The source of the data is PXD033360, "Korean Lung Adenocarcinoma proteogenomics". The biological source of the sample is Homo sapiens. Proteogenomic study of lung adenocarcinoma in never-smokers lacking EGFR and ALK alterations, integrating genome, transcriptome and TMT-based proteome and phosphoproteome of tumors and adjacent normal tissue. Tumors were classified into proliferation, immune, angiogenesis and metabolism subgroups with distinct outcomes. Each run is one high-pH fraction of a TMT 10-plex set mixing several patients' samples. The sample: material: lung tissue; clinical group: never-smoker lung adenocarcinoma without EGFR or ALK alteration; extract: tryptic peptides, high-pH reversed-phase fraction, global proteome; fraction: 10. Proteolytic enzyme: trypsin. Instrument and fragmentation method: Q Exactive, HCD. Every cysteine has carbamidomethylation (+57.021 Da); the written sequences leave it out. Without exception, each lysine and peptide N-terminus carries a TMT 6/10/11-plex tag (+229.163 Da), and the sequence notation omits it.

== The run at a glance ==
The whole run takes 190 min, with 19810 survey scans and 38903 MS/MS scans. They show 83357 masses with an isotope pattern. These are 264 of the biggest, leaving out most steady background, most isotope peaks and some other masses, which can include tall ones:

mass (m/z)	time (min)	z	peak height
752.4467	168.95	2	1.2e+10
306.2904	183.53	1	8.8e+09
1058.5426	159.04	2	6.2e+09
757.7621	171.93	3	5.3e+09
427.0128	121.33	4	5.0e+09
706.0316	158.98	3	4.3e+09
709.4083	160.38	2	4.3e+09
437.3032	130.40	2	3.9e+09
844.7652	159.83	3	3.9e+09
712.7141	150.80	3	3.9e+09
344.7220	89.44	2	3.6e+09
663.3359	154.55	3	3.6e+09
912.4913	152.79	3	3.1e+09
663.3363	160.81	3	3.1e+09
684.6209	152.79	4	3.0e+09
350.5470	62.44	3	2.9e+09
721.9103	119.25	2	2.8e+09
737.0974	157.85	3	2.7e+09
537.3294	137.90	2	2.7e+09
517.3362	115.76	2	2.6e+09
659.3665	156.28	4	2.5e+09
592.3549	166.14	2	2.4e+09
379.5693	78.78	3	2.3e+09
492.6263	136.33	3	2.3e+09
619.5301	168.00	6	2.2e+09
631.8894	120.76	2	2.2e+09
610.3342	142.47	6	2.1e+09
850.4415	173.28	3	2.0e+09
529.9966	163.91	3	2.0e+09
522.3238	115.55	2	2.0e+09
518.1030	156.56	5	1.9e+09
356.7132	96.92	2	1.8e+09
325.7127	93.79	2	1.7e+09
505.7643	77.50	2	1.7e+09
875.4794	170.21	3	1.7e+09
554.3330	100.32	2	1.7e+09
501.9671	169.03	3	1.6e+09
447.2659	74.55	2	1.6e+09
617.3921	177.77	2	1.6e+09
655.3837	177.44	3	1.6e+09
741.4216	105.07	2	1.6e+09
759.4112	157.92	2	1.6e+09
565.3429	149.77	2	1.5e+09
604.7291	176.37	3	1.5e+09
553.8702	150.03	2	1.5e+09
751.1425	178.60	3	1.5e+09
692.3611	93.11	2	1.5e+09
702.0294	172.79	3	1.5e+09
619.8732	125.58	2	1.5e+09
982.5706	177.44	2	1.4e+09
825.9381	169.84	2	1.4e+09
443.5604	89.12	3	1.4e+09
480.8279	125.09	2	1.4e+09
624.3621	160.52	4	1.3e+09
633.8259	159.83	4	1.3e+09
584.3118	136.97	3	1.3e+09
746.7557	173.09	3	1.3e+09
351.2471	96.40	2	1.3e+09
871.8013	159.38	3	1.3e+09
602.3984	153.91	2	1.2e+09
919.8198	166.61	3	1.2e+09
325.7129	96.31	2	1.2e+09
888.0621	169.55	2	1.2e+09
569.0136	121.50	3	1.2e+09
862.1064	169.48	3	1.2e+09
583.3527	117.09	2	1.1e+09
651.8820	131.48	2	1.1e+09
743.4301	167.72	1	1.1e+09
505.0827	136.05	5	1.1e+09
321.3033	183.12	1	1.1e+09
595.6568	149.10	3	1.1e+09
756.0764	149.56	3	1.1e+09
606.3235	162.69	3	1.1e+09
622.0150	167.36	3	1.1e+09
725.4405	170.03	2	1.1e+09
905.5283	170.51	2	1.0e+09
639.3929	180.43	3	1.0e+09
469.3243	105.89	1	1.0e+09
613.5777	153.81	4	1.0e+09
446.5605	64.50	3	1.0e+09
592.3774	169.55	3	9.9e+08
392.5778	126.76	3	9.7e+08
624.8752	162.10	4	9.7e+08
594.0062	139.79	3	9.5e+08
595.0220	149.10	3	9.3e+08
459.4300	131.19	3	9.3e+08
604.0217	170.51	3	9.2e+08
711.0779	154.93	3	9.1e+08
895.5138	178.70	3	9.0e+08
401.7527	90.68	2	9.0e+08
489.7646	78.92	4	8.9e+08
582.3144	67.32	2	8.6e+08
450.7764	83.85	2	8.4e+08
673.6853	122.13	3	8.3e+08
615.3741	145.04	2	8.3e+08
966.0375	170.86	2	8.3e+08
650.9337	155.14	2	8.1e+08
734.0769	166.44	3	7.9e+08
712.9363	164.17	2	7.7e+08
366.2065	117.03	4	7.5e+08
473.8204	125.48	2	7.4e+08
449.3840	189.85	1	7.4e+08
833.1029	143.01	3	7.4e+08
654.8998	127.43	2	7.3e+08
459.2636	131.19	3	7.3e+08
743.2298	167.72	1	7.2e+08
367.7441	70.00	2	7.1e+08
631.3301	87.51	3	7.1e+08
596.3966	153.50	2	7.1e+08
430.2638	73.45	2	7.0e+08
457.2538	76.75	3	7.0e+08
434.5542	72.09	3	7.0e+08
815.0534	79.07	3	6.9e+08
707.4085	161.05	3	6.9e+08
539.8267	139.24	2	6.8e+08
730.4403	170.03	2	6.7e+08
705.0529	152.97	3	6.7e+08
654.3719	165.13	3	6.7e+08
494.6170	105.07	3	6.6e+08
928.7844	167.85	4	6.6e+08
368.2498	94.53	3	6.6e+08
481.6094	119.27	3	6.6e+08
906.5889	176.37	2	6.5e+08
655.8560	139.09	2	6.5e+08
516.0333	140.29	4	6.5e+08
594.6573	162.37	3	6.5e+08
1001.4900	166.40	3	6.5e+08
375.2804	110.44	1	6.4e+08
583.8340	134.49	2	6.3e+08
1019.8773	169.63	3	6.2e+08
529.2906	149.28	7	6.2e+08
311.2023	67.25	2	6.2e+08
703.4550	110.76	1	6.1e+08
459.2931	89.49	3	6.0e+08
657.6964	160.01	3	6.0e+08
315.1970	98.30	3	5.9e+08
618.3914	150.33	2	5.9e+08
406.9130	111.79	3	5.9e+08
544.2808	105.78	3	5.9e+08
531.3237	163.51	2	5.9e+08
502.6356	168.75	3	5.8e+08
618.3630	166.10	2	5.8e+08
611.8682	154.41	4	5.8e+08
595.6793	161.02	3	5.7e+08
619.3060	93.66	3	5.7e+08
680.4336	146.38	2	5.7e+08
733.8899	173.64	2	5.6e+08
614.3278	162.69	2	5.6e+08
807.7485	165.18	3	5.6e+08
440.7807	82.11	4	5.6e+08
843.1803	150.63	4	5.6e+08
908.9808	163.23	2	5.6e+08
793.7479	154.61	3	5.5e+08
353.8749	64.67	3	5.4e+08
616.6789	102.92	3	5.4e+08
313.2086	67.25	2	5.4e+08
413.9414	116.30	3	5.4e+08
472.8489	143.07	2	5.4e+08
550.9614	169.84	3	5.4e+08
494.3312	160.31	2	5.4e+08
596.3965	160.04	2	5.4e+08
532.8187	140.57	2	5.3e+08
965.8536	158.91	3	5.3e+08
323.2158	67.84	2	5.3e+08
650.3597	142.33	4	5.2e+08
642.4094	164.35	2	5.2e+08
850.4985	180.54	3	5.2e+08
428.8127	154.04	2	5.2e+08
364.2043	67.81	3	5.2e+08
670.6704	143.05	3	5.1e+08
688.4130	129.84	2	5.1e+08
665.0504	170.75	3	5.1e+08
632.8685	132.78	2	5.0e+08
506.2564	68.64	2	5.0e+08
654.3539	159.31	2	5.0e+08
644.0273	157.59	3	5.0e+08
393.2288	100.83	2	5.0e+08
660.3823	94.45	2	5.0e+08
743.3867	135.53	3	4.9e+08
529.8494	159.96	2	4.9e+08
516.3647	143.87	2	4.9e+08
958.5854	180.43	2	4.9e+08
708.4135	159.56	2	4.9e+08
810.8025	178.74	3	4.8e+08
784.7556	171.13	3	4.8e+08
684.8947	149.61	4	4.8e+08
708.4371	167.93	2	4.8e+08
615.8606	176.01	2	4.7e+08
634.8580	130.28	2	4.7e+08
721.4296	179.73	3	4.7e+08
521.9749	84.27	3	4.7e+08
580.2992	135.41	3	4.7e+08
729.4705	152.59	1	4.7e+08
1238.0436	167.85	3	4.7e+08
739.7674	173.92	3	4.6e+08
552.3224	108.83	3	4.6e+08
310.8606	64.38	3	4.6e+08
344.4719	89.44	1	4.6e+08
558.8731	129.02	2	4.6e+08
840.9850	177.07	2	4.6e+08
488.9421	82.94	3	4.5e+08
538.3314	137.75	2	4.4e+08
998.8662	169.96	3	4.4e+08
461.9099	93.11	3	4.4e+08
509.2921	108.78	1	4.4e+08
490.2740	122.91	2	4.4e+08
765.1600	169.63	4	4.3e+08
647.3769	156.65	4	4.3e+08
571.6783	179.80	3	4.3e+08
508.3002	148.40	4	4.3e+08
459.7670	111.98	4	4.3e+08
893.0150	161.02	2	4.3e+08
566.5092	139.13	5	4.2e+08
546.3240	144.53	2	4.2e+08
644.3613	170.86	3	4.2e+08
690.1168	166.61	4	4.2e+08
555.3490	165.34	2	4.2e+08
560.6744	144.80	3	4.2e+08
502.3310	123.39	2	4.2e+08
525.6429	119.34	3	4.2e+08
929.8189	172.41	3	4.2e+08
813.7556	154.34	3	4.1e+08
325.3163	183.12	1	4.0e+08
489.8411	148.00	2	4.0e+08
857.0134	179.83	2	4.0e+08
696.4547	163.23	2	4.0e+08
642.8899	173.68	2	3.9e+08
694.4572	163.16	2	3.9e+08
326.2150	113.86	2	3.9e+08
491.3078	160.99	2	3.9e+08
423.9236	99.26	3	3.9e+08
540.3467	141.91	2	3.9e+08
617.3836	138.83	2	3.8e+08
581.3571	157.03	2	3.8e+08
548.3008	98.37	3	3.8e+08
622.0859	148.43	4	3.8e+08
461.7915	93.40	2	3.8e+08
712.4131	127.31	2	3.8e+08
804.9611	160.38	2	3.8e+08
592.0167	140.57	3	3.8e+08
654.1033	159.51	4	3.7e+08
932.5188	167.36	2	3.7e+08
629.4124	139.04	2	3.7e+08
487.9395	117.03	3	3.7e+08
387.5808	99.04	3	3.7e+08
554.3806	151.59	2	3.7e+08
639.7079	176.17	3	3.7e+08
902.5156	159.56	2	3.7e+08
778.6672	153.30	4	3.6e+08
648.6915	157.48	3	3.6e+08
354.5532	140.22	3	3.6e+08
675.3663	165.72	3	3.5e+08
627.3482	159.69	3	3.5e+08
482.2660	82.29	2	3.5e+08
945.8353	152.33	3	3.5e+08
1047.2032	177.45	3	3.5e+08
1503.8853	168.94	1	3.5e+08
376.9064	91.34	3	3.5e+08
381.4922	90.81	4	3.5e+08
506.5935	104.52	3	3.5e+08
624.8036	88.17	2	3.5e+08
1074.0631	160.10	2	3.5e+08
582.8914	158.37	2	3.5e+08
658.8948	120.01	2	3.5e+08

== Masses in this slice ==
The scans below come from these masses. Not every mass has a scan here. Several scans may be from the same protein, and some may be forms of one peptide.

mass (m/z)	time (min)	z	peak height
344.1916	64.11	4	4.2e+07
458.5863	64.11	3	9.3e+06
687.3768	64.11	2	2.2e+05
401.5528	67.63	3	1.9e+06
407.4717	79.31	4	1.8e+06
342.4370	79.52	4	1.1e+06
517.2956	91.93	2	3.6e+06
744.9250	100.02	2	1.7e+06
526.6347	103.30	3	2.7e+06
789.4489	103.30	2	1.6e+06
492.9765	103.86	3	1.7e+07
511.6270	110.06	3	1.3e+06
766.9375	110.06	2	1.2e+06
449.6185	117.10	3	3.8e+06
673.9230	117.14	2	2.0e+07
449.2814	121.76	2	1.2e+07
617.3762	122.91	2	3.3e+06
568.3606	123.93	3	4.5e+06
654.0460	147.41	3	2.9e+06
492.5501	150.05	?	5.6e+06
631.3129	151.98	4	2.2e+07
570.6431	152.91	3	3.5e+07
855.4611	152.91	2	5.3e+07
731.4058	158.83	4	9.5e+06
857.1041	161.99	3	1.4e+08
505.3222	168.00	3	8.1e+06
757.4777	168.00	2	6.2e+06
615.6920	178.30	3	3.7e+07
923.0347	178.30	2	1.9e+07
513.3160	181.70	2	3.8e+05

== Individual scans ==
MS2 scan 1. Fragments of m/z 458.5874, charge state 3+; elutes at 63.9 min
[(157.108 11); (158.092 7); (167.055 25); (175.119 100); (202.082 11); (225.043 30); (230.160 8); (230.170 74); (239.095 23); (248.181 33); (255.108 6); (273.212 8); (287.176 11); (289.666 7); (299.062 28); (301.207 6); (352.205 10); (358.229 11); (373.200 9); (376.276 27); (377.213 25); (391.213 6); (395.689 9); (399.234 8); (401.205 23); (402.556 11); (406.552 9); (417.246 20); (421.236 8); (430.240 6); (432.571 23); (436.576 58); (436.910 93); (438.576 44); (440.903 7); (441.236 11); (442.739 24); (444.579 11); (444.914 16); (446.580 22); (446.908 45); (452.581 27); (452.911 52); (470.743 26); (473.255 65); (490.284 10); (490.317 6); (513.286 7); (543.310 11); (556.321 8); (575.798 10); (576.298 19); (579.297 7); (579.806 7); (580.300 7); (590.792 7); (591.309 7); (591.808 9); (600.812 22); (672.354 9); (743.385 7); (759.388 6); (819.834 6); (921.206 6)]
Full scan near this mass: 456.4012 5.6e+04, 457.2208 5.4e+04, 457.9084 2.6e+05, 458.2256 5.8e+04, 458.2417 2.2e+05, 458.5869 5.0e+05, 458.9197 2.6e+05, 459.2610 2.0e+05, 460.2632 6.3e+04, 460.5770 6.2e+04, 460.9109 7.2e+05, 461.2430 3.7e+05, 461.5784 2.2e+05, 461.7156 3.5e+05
Putative peptide: AGDRGDRLER (prob. 98%)
From: Eukaryotic translation initiation factor 4 gamma 1 (EIF4G1, Q04637)
Peak identities: 175.12 y1, 417.25 y3, 287.18 y4(2+), 373.20 y6(2+), 301.21 b1, 358.23 b2, 473.26 b3, 401.21 b6(2+), 157.11 y1-H2O, 158.09 y1-NH3, 399.23 y3-H2O, 556.32 y4-NH3, 442.74 y7-NH3(2+), 470.74 b7-NH3(2+), 591.31 b9-H2O(2+), 591.81 b9-NH3(2+), 273.21 a1, 452.58 precursor-H2O(3+), 452.91 precursor-NH3(3+), 230.17 tag ion

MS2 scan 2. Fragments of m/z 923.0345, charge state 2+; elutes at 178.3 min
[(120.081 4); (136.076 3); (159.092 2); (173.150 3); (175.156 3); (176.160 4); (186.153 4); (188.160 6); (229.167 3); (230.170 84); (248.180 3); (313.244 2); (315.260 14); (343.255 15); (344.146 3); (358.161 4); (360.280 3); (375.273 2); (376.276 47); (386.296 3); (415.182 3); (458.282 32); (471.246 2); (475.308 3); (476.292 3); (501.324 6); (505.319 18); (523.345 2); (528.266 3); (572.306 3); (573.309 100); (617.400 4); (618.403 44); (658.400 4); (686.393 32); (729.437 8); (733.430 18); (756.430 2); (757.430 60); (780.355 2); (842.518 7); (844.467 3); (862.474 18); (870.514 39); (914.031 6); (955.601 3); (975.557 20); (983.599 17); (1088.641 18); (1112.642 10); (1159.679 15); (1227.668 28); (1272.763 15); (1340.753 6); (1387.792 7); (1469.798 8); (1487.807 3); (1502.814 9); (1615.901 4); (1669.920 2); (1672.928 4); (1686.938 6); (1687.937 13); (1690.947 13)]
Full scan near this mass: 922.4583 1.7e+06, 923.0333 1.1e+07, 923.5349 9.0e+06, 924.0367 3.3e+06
Putative peptide: LDDLALLEDLEK (prob. 99%)
From: Serine/threonine-protein kinase PRP4 homolog (PRP4K, Q13523)
Peak identities: 376.28 y1, 505.32 y2, 618.40 y3, 733.43 y4, 862.47 y5, 975.56 y6, 1088.64 y7, 1159.68 y8, 1272.76 y9, 1387.79 y10, 1502.81 y11, 343.26 b1, 458.28 b2, 573.31 b3, 686.39 b4, 757.43 b5, 870.51 b6, 983.60 b7, 1112.64 b8, 1227.67 b9, 1340.75 b10, 1469.80 b11, 844.47 y5-H2O, 315.26 a1, 658.40 a4, 729.44 a5, 842.52 a6, 955.60 a7, 914.03 precursor-H2O(2+), 344.15 internal DDL, 358.16 internal LED, 415.18 internal DDLA, 471.25 internal LLED, 230.17 tag ion

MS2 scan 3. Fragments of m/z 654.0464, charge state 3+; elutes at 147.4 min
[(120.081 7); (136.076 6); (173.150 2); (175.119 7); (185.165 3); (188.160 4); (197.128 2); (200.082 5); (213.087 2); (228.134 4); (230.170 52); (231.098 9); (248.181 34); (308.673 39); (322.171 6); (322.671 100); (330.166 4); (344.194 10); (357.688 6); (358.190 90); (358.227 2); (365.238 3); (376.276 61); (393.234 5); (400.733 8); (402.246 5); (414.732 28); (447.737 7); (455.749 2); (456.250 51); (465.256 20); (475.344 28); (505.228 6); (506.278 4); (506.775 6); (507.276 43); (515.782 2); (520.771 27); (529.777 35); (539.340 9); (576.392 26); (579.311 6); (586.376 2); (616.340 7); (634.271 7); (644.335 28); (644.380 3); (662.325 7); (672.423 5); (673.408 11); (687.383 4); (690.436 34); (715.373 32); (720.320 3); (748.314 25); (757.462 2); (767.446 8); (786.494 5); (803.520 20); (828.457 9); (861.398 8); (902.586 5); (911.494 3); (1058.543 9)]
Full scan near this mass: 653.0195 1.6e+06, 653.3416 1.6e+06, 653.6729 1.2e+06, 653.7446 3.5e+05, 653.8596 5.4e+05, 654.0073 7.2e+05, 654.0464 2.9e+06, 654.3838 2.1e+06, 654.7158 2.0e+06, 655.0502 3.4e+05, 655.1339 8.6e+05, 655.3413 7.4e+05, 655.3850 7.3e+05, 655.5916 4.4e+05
Putative peptide: YNHAITEVINTVK (prob. 99%)
From: Single-pass membrane and coiled-coil domain-containing protein 3 (SMCO3, A2RU48)
Peak identities: 376.28 y1, 475.34 y2, 576.39 y3, 690.44 y4, 803.52 y5, 902.59 y6, 393.23 b1, 507.28 b2, 644.34 b3, 322.67 b3(2+), 715.37 b4, 358.19 b4(2+), 828.46 b5, 414.73 b5(2+), 465.26 b6(2+), 1058.54 b7, 529.78 b7(2+), 579.31 b8(2+), 672.42 y4-H2O, 673.41 y4-NH3, 786.49 y5-NH3, 911.49 b6-H2O, 456.25 b6-H2O(2+), 520.77 b7-H2O(2+), 365.24 a1, 616.34 a3, 213.09 internal TE-H2O, 228.13 internal IN, 231.10 internal TE, 330.17 internal TEV, 136.08 immonium Y, 230.17 tag ion

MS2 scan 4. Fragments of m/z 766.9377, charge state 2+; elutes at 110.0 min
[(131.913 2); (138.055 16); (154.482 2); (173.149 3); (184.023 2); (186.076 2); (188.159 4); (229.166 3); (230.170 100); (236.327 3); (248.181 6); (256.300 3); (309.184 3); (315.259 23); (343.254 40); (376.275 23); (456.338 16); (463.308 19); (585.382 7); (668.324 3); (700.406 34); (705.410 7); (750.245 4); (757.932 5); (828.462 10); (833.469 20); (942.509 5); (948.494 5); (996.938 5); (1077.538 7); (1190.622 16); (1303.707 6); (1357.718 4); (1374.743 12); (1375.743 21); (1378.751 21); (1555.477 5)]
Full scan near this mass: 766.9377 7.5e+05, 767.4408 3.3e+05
Putative peptide: IIEDQNQSK (prob. 99%)
From: Thyroid receptor-interacting protein 11 (TRIP11, Q15643)
Peak identities: 376.28 y1, 463.31 y2, 705.41 y4, 833.47 y5, 948.49 y6, 1077.54 y7, 1190.62 y8, 343.25 b1, 456.34 b2, 585.38 b3, 700.41 b4, 828.46 b5, 942.51 b6, 315.26 a1, 757.93 precursor-H2O(2+), 230.17 tag ion

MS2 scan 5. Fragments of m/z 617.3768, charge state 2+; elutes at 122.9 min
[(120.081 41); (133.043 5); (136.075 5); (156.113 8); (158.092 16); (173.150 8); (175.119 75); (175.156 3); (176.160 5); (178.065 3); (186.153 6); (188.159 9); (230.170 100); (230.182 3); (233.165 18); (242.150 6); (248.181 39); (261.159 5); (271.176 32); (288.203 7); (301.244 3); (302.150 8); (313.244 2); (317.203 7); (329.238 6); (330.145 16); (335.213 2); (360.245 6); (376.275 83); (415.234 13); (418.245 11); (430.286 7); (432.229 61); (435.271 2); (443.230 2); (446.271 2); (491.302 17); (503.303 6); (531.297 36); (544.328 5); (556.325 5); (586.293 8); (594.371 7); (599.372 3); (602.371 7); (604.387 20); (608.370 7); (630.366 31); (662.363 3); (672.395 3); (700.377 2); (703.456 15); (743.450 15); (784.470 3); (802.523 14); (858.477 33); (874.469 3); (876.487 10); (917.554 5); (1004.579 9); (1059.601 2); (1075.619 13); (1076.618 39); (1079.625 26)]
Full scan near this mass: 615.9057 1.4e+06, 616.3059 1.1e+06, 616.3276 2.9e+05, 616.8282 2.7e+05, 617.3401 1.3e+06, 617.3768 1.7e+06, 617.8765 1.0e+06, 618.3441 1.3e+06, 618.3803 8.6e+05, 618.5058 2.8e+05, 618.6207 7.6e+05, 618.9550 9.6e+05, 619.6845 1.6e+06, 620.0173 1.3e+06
Putative peptide: SDVVLDK (prob. 99%)
From: Eukaryotic translation initiation factor 4 gamma 1 (EIF4G1, Q04637) (or a close relative)
Peak identities: 376.28 y1, 491.30 y2, 604.39 y3, 703.46 y4, 802.52 y5, 917.55 y6, 317.20 b1, 432.23 b2, 531.30 b3, 630.37 b4, 743.45 b5, 858.48 b6, 503.30 a3, 602.37 a4, 608.37 precursor-H2O(2+), 230.17 tag ion

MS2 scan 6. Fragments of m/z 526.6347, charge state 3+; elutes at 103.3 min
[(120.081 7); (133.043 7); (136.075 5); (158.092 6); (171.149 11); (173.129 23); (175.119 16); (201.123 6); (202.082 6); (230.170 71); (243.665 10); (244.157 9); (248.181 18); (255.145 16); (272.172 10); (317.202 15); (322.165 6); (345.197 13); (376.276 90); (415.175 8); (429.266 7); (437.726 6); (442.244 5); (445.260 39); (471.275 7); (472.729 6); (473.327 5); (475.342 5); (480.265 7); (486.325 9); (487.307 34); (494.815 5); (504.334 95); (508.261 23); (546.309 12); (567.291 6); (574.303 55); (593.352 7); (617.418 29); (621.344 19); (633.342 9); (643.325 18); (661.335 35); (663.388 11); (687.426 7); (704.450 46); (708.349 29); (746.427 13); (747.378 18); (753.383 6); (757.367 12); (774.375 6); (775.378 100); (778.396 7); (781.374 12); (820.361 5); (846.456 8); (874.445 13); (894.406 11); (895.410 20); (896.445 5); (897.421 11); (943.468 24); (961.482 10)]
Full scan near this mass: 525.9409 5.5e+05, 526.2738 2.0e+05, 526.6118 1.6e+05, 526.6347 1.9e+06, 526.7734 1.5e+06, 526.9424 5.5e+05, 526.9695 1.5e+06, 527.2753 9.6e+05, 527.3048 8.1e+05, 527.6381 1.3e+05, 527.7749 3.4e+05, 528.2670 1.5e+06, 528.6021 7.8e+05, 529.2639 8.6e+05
Putative peptide: SQESNVSIQK (prob. 99%)
From: Thyroid receptor-interacting protein 11 (TRIP11, Q15643)
Peak identities: 376.28 y1, 504.33 y2, 617.42 y3, 704.45 y4, 317.20 b1, 445.26 b2, 574.30 b3, 661.34 b4, 775.38 b5, 874.45 b6, 961.48 b7, 486.33 y2-H2O, 487.31 y2-NH3, 244.16 y2-NH3(2+), 687.43 y4-NH3, 643.33 b4-H2O, 757.37 b5-H2O, 943.47 b7-H2O, 546.31 a3, 633.34 a4, 747.38 a5, 846.46 a6, 173.13 internal SI-CO, 201.12 internal SI, 202.08 internal SN, 230.17 tag ion

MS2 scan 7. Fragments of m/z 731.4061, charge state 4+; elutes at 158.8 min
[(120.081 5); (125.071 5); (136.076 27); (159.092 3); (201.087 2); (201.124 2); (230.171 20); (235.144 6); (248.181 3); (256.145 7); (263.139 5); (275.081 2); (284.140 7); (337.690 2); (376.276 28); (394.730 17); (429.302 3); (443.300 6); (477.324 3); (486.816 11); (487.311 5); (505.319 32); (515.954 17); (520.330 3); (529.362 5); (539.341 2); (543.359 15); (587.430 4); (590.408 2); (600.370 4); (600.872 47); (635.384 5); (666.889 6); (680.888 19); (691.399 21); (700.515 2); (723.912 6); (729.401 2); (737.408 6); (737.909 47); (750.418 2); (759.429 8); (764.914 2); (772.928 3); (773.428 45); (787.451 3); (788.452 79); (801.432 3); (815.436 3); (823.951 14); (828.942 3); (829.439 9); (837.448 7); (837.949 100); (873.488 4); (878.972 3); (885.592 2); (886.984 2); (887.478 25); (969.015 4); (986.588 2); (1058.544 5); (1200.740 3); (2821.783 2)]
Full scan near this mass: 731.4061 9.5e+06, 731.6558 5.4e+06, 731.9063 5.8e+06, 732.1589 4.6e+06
Putative peptide: KLGQSLDCNAEVYVVPWEK (prob. 99%)
From: Kininogen-1 (KNG1, P01042)
Peak identities: 376.28 y1, 505.32 y2, 691.40 y3, 788.45 y4, 394.73 y4(2+), 986.59 y6, 587.43 b1, 700.52 b2, 885.59 b4, 443.30 b4(2+), 486.82 b5(2+), 543.36 b6(2+), 1200.74 b7, 600.87 b7(2+), 680.89 b8(2+), 737.91 b9(2+), 773.43 b10(2+), 837.95 b11(2+), 887.48 b12(2+), 969.02 b13(2+), 487.31 y2-H2O, 337.69 y3-NH3(2+), 729.40 b9-NH3(2+), 764.91 b10-NH3(2+), 828.94 b11-H2O(2+), 829.44 b11-NH3(2+), 878.97 b12-NH3(2+), 201.09 internal AE, 201.12 internal SL, 235.14 internal VY-CO, 256.15 internal PW-CO, 263.14 internal VY, 275.08 internal CN, 284.14 internal PW, 136.08 immonium Y, 159.09 immonium W, 230.17 tag ion

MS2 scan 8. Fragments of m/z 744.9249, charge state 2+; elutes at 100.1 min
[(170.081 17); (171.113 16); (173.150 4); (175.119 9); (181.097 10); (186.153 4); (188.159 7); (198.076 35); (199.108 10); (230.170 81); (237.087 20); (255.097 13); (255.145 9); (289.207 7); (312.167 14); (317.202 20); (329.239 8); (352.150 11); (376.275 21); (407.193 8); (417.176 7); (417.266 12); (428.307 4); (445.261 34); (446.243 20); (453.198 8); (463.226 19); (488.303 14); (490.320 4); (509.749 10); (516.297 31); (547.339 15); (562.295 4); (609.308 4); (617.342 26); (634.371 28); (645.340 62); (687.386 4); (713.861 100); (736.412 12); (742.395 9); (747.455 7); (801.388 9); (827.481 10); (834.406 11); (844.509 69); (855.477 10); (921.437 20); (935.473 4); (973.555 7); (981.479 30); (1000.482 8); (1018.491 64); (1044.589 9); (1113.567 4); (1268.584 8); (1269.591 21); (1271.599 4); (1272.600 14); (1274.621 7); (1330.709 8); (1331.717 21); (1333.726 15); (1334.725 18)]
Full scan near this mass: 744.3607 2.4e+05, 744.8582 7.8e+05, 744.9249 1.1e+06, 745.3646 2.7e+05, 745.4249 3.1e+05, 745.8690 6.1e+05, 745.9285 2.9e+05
Putative peptide: SQAEPLSGNK (prob. 99%)
From: YLP motif-containing protein 1 (YLPM1, P49750)
Peak identities: 376.28 y1, 490.32 y2, 547.34 y3, 634.37 y4, 747.46 y5, 844.51 y6, 973.56 y7, 1044.59 y8, 317.20 b1, 445.26 b2, 516.30 b3, 645.34 b4, 742.40 b5, 855.48 b6, 1113.57 b9, 617.34 y4-NH3, 827.48 y6-NH3, 289.21 a1, 417.27 a2, 488.30 a3, 736.41 precursor-NH3(2+), 230.17 tag ion

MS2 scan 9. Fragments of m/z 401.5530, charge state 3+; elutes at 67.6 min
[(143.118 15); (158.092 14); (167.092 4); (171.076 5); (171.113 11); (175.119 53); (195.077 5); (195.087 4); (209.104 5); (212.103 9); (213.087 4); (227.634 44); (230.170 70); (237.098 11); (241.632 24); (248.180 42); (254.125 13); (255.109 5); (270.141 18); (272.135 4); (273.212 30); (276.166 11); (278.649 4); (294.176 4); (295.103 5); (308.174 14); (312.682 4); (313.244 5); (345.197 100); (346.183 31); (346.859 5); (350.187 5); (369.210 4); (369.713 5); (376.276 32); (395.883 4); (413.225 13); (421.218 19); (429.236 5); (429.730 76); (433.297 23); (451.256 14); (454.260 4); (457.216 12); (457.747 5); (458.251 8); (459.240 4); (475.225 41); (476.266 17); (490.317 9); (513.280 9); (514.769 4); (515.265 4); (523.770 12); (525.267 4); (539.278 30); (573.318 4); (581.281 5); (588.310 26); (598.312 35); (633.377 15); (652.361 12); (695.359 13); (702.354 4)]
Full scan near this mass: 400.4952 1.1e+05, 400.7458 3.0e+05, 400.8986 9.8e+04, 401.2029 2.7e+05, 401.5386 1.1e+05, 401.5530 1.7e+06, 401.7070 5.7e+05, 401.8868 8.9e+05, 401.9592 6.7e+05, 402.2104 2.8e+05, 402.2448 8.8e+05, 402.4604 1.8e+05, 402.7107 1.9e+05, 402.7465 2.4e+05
Putative peptide: DNRLEGNR (prob. 99%)
From: YLP motif-containing protein 1 (YLPM1, P49750)
Peak identities: 175.12 y1, 346.18 y3, 475.23 y4, 588.31 y5, 429.73 y7(2+), 345.20 b1, 459.24 b2, 308.17 b3(2+), 429.24 b5(2+), 457.75 b6(2+), 514.77 b7(2+), 158.09 y1-NH3, 272.14 y2-NH3, 457.22 y4-H2O, 421.22 y7-NH3(2+), 598.31 b3-NH3, 513.28 internal NRLE, 230.17 tag ion

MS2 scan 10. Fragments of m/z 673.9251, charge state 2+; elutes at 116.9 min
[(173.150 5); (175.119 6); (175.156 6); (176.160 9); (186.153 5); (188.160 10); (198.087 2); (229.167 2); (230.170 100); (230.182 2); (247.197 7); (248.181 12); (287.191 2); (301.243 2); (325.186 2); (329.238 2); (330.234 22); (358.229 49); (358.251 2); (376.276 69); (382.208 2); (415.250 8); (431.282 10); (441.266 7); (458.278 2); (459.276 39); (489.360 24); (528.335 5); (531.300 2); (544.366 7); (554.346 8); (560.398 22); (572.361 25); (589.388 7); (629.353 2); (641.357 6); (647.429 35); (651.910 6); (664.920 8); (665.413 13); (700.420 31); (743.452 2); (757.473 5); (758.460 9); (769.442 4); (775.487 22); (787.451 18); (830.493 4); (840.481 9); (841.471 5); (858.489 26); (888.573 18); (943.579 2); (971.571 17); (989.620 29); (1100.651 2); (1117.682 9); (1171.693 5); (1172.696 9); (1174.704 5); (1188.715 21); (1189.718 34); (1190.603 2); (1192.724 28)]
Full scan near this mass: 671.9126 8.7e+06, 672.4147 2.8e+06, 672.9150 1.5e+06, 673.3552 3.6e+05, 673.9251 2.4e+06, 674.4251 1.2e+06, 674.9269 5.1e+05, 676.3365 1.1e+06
Putative peptide: QTLQSAIK (prob. 99%)
From: a variant or close relative of Protein phosphatase 3 catalytic subunit alpha (PPP3CA, Q08209)
Peak identities: 376.28 y1, 489.36 y2, 560.40 y3, 647.43 y4, 775.49 y5, 888.57 y6, 989.62 y7, 358.23 b1, 459.28 b2, 572.36 b3, 700.42 b4, 787.45 b5, 858.49 b6, 971.57 b7, 757.47 y5-H2O, 758.46 y5-NH3, 441.27 b2-H2O, 554.35 b3-H2O, 769.44 b5-H2O, 840.48 b6-H2O, 330.23 a1, 431.28 a2, 544.37 a3, 830.49 a6, 943.58 a7, 664.92 precursor-H2O(2+), 665.41 precursor-NH3(2+), 230.17 tag ion

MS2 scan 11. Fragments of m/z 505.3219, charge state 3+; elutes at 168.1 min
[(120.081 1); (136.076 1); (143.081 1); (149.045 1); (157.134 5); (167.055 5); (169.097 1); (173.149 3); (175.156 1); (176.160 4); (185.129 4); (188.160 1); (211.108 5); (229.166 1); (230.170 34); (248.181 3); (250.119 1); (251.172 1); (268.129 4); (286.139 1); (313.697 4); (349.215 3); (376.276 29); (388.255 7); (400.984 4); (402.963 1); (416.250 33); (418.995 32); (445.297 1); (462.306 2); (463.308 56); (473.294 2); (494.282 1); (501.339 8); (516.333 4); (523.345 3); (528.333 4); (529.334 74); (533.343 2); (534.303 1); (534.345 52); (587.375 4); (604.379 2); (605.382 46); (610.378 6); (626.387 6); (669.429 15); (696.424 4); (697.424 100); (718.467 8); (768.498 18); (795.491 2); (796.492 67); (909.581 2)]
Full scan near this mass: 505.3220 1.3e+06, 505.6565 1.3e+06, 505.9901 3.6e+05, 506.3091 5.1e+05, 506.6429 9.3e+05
Putative peptide: WLPAVIAASK (prob. 99%)
From: Ubiquitin-like modifier-activating enzyme ATG7 (ATG7, O95352)
Peak identities: 376.28 y1, 463.31 y2, 534.35 y3, 605.38 y4, 718.47 y5, 416.25 b1, 529.33 b2, 626.39 b3, 697.42 b4, 796.49 b5, 909.58 b6, 445.30 y2-H2O, 516.33 y3-H2O, 587.38 y4-H2O, 388.26 a1, 501.34 a2, 669.43 a4, 768.50 a5, 143.08 internal AA, 157.13 internal IA-CO, 169.10 internal PA, 185.13 internal IA, 230.17 tag ion

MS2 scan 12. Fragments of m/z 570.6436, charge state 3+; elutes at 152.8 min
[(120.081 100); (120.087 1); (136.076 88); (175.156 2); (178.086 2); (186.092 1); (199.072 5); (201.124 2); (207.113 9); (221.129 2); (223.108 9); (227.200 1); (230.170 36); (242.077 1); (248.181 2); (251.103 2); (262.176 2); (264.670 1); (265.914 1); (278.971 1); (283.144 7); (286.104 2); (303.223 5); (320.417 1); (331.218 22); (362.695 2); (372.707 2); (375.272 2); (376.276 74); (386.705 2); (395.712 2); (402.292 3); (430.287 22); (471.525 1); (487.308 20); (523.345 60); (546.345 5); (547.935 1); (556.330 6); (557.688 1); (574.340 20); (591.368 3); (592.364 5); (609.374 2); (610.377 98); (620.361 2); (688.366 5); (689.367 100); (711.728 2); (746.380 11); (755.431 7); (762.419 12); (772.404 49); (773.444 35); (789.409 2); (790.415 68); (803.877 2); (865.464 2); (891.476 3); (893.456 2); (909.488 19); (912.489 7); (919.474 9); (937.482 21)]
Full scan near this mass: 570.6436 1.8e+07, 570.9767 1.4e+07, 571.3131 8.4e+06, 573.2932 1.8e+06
Putative peptide: TVGSDTFYSFK (prob. 99%)
From: Kininogen-1 (KNG1, P01042)
Peak identities: 376.28 y1, 523.35 y2, 262.18 y2(2+), 610.38 y3, 773.44 y4, 331.22 b1, 430.29 b2, 487.31 b3, 574.34 b4, 689.37 b5, 790.42 b6, 937.48 b7, 592.36 y3-H2O, 755.43 y4-H2O, 556.33 b4-H2O, 772.40 b6-H2O, 919.47 b7-H2O, 303.22 a1, 402.29 a2, 546.35 a4, 762.42 a6, 909.49 a7, 223.11 internal YS-CO, 251.10 internal YS, 120.08 immonium F, 136.08 immonium Y, 230.17 tag ion

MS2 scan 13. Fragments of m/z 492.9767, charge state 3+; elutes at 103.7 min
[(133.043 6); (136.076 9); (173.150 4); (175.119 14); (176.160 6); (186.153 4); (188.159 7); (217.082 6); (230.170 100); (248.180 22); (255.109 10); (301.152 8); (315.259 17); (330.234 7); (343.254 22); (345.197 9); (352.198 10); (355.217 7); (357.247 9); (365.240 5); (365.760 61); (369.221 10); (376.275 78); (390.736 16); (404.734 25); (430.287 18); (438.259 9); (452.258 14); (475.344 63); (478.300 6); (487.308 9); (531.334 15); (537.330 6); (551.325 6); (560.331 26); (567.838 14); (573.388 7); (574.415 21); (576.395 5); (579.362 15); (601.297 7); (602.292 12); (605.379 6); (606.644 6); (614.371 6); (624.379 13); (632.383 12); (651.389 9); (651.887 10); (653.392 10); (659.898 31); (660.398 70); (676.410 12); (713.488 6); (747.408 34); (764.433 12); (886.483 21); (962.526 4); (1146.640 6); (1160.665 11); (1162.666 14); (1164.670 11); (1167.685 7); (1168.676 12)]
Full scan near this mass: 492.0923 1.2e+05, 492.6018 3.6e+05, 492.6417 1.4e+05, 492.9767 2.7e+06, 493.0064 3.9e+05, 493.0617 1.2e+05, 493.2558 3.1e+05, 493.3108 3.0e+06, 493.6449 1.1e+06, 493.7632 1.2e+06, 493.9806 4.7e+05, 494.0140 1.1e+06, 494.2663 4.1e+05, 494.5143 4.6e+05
Putative peptide: LSTTDRVVK (prob. 99%)
From: Protein phosphatase 3 catalytic subunit alpha (PPP3CA, Q08209)
Peak identities: 376.28 y1, 475.34 y2, 574.42 y3, 365.76 y4(2+), 567.84 y8(2+), 343.25 b1, 430.29 b2, 531.33 b3, 632.38 b4, 747.41 b5, 452.26 b6(2+), 551.33 b8(2+), 713.49 y4-NH3, 357.25 y4-NH3(2+), 614.37 b4-H2O, 886.48 b6-NH3, 315.26 a1, 217.08 internal TD, 230.17 tag ion

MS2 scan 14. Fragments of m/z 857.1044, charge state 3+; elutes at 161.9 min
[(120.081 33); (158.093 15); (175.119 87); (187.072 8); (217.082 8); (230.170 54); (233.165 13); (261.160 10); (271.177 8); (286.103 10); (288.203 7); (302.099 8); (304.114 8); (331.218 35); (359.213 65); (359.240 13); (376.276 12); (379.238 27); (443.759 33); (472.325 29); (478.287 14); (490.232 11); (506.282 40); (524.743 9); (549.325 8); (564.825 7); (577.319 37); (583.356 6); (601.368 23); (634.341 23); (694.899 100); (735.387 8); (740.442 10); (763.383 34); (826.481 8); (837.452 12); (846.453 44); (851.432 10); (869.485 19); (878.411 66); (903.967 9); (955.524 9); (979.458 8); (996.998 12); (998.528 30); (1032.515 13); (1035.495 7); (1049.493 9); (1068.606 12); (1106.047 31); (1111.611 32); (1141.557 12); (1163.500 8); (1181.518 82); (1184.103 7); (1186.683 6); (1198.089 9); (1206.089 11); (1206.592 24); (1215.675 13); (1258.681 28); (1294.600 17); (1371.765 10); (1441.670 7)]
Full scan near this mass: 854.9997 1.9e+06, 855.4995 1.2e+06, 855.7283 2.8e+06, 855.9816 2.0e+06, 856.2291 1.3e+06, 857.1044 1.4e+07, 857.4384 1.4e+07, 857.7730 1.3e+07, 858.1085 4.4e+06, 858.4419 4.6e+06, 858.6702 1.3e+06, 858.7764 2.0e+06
Putative peptide: EFAGEDTSDLFLEEREIALR (prob. 99%)
From: Exportin-1 (XPO1, O14980)
Peak identities: 175.12 y1, 288.20 y2, 359.24 y3, 472.33 y4, 601.37 y5, 379.24 y6(2+), 443.76 y7(2+), 564.83 y9(2+), 694.90 y11(2+), 846.45 y14(2+), 903.97 y15(2+), 997.00 y17(2+), 1032.52 y18(2+), 359.21 b1, 506.28 b2, 577.32 b3, 634.34 b4, 763.38 b5, 878.41 b6, 979.46 b7, 1181.52 b9, 1294.60 b10, 1441.67 b11, 1049.49 b16(2+), 1106.05 b17(2+), 1141.56 b18(2+), 1198.09 b19(2+), 158.09 y1-NH3, 271.18 y2-NH3, 583.36 y5-H2O, 740.44 y6-NH3, 869.49 y7-NH3, 998.53 y8-NH3, 1111.61 y9-NH3, 1258.68 y10-NH3, 1371.77 y11-NH3, 837.45 y14-H2O(2+), 1163.50 b9-H2O, 331.22 a1, 478.29 a2, 549.33 a3, 735.39 a5, 851.43 precursor-NH3(3+), 187.07 internal GE, 217.08 internal DT, 233.17 internal LF-CO, 261.16 internal LF, 286.10 internal DTS-H2O, 302.10 internal GED, 304.11 internal DTS, 120.08 immonium F, 230.17 tag ion

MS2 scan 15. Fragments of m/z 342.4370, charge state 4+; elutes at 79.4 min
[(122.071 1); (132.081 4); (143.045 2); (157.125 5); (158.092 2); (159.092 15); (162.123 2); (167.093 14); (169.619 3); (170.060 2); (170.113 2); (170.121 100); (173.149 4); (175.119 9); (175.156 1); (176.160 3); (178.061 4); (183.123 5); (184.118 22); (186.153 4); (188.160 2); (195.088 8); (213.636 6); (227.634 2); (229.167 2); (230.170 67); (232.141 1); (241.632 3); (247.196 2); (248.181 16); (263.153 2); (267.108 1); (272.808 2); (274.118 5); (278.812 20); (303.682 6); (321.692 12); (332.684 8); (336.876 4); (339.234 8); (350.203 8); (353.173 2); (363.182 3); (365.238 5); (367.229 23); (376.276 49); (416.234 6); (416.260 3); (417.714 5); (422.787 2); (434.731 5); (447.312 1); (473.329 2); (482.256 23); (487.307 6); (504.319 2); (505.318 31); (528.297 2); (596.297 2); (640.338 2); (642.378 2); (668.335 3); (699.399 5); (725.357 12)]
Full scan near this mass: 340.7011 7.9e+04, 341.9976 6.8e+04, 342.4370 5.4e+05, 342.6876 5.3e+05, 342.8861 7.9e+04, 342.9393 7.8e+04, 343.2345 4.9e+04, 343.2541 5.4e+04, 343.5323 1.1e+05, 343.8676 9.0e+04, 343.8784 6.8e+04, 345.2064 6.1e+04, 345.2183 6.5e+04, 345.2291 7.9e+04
Putative peptide: HDWGHEK (prob. 99%)
From: Kininogen-1 (KNG1, P01042)
Peak identities: 376.28 y1, 505.32 y2, 642.38 y3, 321.69 y3(2+), 699.40 y4, 350.20 y4(2+), 367.23 b1, 184.12 b1(2+), 482.26 b2, 241.63 b2(2+), 668.34 b3, 725.36 b4, 363.18 b4(2+), 487.31 y2-H2O, 434.73 y5-NH3(2+), 339.23 a1, 640.34 a3, 159.09 immonium W, 230.17 tag ion

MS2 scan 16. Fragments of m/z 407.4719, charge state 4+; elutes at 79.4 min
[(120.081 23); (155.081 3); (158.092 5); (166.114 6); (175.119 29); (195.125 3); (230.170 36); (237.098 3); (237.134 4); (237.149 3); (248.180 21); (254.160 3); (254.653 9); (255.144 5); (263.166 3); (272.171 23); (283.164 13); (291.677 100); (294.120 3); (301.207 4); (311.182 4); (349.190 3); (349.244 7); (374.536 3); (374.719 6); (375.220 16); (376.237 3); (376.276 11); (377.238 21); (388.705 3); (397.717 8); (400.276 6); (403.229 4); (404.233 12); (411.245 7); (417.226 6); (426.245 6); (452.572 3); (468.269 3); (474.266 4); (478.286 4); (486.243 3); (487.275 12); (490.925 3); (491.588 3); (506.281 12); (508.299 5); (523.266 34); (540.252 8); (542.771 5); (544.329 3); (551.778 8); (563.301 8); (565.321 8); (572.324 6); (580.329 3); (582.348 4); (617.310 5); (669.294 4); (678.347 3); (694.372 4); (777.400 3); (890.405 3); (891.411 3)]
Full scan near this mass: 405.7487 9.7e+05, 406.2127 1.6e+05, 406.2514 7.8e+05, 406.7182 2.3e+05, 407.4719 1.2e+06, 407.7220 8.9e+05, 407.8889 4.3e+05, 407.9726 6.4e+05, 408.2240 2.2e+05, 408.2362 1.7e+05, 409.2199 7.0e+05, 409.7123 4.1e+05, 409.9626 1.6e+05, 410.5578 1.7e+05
Putative peptide: FEGNRPDGPRPR (prob. 99%)
From: YLP motif-containing protein 1 (YLPM1, P49750)
Peak identities: 175.12 y1, 272.17 y2, 263.17 y4(2+), 582.35 y5, 291.68 y5(2+), 349.19 y6(2+), 397.72 y7(2+), 374.54 y10(3+), 377.24 b1, 506.28 b2, 563.30 b3, 417.23 b5(2+), 523.27 b7(2+), 551.78 b8(2+), 678.35 b10(2+), 452.57 b10(3+), 158.09 y1-NH3, 254.16 y2-H2O, 255.14 y2-NH3, 411.25 y3-NH3, 508.30 y4-NH3, 254.65 y4-NH3(2+), 565.32 y5-NH3, 283.16 y5-NH3(2+), 777.40 y7-NH3, 617.31 y11-NH3(2+), 542.77 b8-H2O(2+), 349.24 a1, 478.29 a2, 155.08 internal GP, 311.18 internal GPR, 120.08 immonium F, 230.17 tag ion

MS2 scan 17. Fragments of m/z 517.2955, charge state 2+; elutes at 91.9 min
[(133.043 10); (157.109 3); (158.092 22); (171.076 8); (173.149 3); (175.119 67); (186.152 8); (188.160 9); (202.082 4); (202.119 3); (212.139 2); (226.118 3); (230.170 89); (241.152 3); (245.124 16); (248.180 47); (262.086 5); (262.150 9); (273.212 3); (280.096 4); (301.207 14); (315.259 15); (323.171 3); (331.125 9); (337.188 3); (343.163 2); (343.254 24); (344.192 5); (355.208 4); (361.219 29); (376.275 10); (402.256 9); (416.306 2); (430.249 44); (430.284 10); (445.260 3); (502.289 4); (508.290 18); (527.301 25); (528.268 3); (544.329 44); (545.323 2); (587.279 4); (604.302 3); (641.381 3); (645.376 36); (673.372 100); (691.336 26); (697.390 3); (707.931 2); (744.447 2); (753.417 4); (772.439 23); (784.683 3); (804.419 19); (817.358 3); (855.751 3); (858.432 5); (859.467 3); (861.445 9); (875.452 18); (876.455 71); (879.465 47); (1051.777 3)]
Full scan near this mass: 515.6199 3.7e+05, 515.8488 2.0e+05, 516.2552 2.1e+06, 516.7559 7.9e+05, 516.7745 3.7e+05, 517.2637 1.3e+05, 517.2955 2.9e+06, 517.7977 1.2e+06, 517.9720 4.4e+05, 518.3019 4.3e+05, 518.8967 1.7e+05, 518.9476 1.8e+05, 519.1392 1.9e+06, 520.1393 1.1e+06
Putative peptide: LSNEVSR (prob. 99%)
From: Thyroid receptor-interacting protein 11 (TRIP11, Q15643)
Peak identities: 175.12 y1, 262.15 y2, 361.22 y3, 604.30 y5, 691.34 y6, 343.25 b1, 430.28 b2, 544.33 b3, 673.37 b4, 772.44 b5, 859.47 b6, 157.11 y1-H2O, 158.09 y1-NH3, 245.12 y2-NH3, 344.19 y3-NH3, 587.28 y5-NH3, 527.30 b3-NH3, 315.26 a1, 645.38 a4, 744.45 a5, 508.29 precursor-H2O(2+), 202.08 internal SN, 331.13 internal SNE, 343.16 internal NEV, 230.17 tag ion

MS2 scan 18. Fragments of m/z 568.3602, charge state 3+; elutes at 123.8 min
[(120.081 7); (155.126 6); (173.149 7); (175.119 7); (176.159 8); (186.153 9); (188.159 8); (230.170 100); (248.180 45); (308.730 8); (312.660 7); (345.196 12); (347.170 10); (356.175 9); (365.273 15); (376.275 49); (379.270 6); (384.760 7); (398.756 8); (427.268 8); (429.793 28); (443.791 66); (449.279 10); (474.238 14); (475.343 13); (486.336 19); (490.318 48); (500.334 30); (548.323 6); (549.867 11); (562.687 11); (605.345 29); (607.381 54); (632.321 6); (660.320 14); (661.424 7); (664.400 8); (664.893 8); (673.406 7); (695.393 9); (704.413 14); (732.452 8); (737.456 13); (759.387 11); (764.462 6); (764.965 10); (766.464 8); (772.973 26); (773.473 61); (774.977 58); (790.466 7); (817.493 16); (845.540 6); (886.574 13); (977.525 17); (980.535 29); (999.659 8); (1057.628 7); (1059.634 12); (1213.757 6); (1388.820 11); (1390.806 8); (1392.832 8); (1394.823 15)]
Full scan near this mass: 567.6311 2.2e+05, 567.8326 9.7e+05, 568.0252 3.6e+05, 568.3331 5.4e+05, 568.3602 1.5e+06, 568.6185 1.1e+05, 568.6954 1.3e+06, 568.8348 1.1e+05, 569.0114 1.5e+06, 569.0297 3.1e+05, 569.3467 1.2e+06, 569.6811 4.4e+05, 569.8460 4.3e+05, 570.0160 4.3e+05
Putative peptide: GKLELVDNK (prob. 99%)
From: Serine/threonine-protein kinase PRP4 homolog (PRP4K, Q13523)
Peak identities: 376.28 y1, 490.32 y2, 605.35 y3, 704.41 y4, 817.49 y5, 379.27 b3(2+), 886.57 b4, 443.79 b4(2+), 999.66 b5, 500.33 b5(2+), 549.87 b6(2+), 1213.76 b7, 607.38 b7(2+), 664.40 b8(2+), 562.69 precursor-NH3(3+), 230.17 tag ion

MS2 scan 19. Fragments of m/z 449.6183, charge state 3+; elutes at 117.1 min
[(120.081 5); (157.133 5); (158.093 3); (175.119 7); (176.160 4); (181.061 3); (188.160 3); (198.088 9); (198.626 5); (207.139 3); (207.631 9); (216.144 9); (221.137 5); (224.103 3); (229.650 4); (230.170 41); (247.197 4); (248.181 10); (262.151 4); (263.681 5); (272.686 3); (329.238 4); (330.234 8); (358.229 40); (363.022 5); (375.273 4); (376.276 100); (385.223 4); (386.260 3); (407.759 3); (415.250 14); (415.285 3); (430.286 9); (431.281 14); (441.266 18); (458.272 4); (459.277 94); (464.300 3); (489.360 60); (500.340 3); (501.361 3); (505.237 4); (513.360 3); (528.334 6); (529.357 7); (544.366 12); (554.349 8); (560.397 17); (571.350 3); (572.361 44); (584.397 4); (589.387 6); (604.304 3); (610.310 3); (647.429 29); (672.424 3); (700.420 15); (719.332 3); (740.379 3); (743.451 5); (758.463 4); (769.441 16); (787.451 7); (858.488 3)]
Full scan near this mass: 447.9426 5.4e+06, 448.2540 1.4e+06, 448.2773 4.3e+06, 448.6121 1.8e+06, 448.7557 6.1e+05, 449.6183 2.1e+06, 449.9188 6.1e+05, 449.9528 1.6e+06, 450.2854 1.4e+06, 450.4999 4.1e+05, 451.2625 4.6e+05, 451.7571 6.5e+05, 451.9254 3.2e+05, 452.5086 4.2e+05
Same neutral mass as scan 10, in a different charge state and at about the same time. The peaks in common include that scan's b3, b4, b5, b6, y1, y2, y3 and y4.
Putative peptide: QTLQSAIK (prob. 99%)
From: a variant or close relative of Protein phosphatase 3 catalytic subunit alpha (PPP3CA, Q08209)
Peak identities: 376.28 y1, 489.36 y2, 560.40 y3, 647.43 y4, 358.23 b1, 459.28 b2, 572.36 b3, 700.42 b4, 787.45 b5, 858.49 b6, 758.46 y5-NH3, 441.27 b2-H2O, 554.35 b3-H2O, 769.44 b5-H2O, 330.23 a1, 431.28 a2, 544.37 a3, 672.42 a4, 230.17 tag ion

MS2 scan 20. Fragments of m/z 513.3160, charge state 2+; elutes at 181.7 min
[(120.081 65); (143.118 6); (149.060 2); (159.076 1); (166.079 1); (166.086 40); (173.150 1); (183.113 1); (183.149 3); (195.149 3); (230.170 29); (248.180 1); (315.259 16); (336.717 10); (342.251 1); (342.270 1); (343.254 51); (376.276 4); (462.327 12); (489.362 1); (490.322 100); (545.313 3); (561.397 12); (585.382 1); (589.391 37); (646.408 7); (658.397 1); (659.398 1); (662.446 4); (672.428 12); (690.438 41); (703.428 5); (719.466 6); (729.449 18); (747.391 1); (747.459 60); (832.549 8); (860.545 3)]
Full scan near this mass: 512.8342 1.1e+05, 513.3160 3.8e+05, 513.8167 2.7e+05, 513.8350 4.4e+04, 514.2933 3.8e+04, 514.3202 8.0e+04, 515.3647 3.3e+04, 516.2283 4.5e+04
Putative peptide: LFVTGLF (prob. 99%)
From: Exportin-1 (XPO1, O14980)
Peak identities: 166.09 y1, 343.25 b1, 490.32 b2, 589.39 b3, 690.44 b4, 747.46 b5, 860.55 b6, 672.43 b4-H2O, 729.45 b5-H2O, 315.26 a1, 462.33 a2, 561.40 a3, 662.45 a4, 719.47 a5, 832.55 a6, 159.08 internal TG, 120.08 immonium F, 230.17 tag ion

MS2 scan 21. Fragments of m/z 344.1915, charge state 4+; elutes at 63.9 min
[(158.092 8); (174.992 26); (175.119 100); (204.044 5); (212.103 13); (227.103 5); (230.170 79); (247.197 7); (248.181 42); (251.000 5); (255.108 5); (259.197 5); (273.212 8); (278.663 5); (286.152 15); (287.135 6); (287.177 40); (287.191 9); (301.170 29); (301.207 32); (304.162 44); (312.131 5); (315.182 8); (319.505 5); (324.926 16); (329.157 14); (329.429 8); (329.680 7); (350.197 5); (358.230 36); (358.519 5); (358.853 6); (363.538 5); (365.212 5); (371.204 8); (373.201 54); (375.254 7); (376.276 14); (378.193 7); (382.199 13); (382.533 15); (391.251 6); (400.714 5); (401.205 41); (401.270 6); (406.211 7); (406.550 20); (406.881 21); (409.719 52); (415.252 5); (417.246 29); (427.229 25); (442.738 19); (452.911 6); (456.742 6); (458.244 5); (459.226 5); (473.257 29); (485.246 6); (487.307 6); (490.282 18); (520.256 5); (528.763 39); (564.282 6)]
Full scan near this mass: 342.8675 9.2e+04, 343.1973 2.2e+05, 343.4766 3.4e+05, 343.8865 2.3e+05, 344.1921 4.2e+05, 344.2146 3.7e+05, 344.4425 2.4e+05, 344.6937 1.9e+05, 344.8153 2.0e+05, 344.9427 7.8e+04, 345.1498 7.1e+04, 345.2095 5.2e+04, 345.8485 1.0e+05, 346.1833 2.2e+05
The same neutral mass as scan 1, at another charge and at about the same time. Recurring here: scan 1's b1, b2, b3, b6(2+), y1, y3, y4(2+) and y6(2+).
Putative peptide: AGDRGDRLER (prob. 99%)
From: Eukaryotic translation initiation factor 4 gamma 1 (EIF4G1, Q04637)
Peak identities: 175.12 y1, 304.16 y2, 417.25 y3, 287.18 y4(2+), 373.20 y6(2+), 301.17 y7(3+), 358.52 y9(3+), 301.21 b1, 358.23 b2, 473.26 b3, 315.18 b4(2+), 401.21 b6(2+), 158.09 y1-NH3, 286.15 y2-H2O, 287.14 y2-NH3, 278.66 y4-NH3(2+), 442.74 y7-NH3(2+), 528.76 y9-NH3(2+), 273.21 a1, 329.16 internal GDR, 230.17 tag ion, 358.85 y9(3+) 13C

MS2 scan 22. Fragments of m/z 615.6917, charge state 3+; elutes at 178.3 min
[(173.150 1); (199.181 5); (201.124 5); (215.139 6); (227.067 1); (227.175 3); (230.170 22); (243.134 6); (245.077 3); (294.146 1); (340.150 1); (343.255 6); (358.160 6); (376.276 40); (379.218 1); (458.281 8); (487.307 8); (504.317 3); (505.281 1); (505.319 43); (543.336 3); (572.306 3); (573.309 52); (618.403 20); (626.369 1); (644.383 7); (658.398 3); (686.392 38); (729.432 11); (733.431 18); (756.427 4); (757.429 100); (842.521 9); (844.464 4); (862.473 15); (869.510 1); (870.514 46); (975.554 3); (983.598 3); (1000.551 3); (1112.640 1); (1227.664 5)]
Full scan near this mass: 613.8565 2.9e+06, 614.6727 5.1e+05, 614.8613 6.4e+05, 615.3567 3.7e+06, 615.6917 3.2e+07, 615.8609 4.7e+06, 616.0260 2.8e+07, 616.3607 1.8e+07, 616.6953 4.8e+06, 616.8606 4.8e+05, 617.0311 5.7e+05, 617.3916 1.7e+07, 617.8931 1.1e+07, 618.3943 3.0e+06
Same neutral mass as scan 2, at another charge and at about the same time. The peaks in common include that scan's b8, b9, y1, y2, y3, y4, y5 and y6.
Putative peptide: LDDLALLEDLEK (prob. 99%)
From: Serine/threonine-protein kinase PRP4 homolog (PRP4K, Q13523)
Peak identities: 376.28 y1, 505.32 y2, 618.40 y3, 733.43 y4, 862.47 y5, 975.55 y6, 343.26 b1, 458.28 b2, 573.31 b3, 686.39 b4, 757.43 b5, 870.51 b6, 983.60 b7, 1112.64 b8, 1227.66 b9, 487.31 y2-H2O, 844.46 y5-H2O, 658.40 a4, 729.43 a5, 842.52 a6, 199.18 internal LL-CO, 215.14 internal LE-CO, 227.07 internal ED-H2O, 227.18 internal LL, 243.13 internal LE, 245.08 internal ED, 340.15 internal LED-H2O, 358.16 internal LED, 230.17 tag ion

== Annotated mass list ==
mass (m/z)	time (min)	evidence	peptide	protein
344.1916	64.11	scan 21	AGDRGDRLER	EIF4G1
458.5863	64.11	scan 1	AGDRGDRLER	EIF4G1
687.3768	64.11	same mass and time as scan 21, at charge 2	AGDRGDRLER	EIF4G1
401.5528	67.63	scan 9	DNRLEGNR	YLPM1
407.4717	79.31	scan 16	FEGNRPDGPRPR	YLPM1
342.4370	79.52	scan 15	HDWGHEK	KNG1
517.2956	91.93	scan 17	LSNEVSR	TRIP11
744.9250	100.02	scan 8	SQAEPLSGNK	YLPM1
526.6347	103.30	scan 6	SQESNVSIQK	TRIP11
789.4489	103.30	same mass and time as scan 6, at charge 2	SQESNVSIQK	TRIP11
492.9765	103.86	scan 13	LSTTDRVVK	PPP3CA
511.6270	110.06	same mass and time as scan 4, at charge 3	IIEDQNQSK	TRIP11
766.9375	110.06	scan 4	IIEDQNQSK	TRIP11
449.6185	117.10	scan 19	QTLQSAIK	a variant or close relative of PPP3CA
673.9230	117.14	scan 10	QTLQSAIK	a variant or close relative of PPP3CA
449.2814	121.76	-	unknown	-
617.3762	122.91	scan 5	SDVVLDK	EIF4G1 (or a close relative)
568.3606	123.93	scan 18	GKLELVDNK	PRP4K
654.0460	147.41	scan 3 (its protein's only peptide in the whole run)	YNHAITEVINTVK	SMCO3 (rests on one peptide)
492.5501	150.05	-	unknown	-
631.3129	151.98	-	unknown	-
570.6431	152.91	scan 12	TVGSDTFYSFK	KNG1
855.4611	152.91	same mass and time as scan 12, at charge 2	TVGSDTFYSFK	KNG1
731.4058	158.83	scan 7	KLGQSLDCNAEVYVVPWEK	KNG1
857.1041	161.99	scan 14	EFAGEDTSDLFLEEREIALR	XPO1
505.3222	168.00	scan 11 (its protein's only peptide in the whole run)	WLPAVIAASK	ATG7 (rests on one peptide)
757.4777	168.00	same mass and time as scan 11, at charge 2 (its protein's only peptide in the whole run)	WLPAVIAASK	ATG7 (rests on one peptide)
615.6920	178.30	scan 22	LDDLALLEDLEK	PRP4K
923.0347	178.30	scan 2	LDDLALLEDLEK	PRP4K
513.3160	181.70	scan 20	LFVTGLF	XPO1

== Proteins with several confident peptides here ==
- Scans 1, 5 and 21: 2 peptides of Eukaryotic translation initiation factor 4 gamma 1 (EIF4G1, Q04637). These scans cover residues 637-643 and 1154-1163 of its 1599 residues. 1 of the peptides could also come from a close relative.
- Scans 2, 18 and 22: 2 peptides of Serine/threonine-protein kinase PRP4 homolog (PRP4K, Q13523). These scans cover residues 100-111 and 169-177 of its 1007 residues.
- Scans 4, 6 and 17: 3 peptides of Thyroid receptor-interacting protein 11 (TRIP11, Q15643). These scans cover residues 177-183, 595-604 and 918-926 of its 1979 residues.
- Scans 7, 12 and 15: 3 peptides of Kininogen-1 (KNG1, P01042). These scans cover residues 65-75, 344-362 and 429-435 of its 644 residues.
- Scans 8, 9 and 16: 3 peptides of YLP motif-containing protein 1 (YLPM1, P49750). These scans cover residues 785-796, 854-863 and 1007-1014 of its 2146 residues.
- Scans 10, 13 and 19: 2 peptides of Protein phosphatase 3 catalytic subunit alpha (PPP3CA, Q08209) or of its close relatives.
- Scans 14 and 20: 2 peptides of Exportin-1 (XPO1, O14980). These scans cover residues 996-1002 and 1024-1043 of its 1071 residues.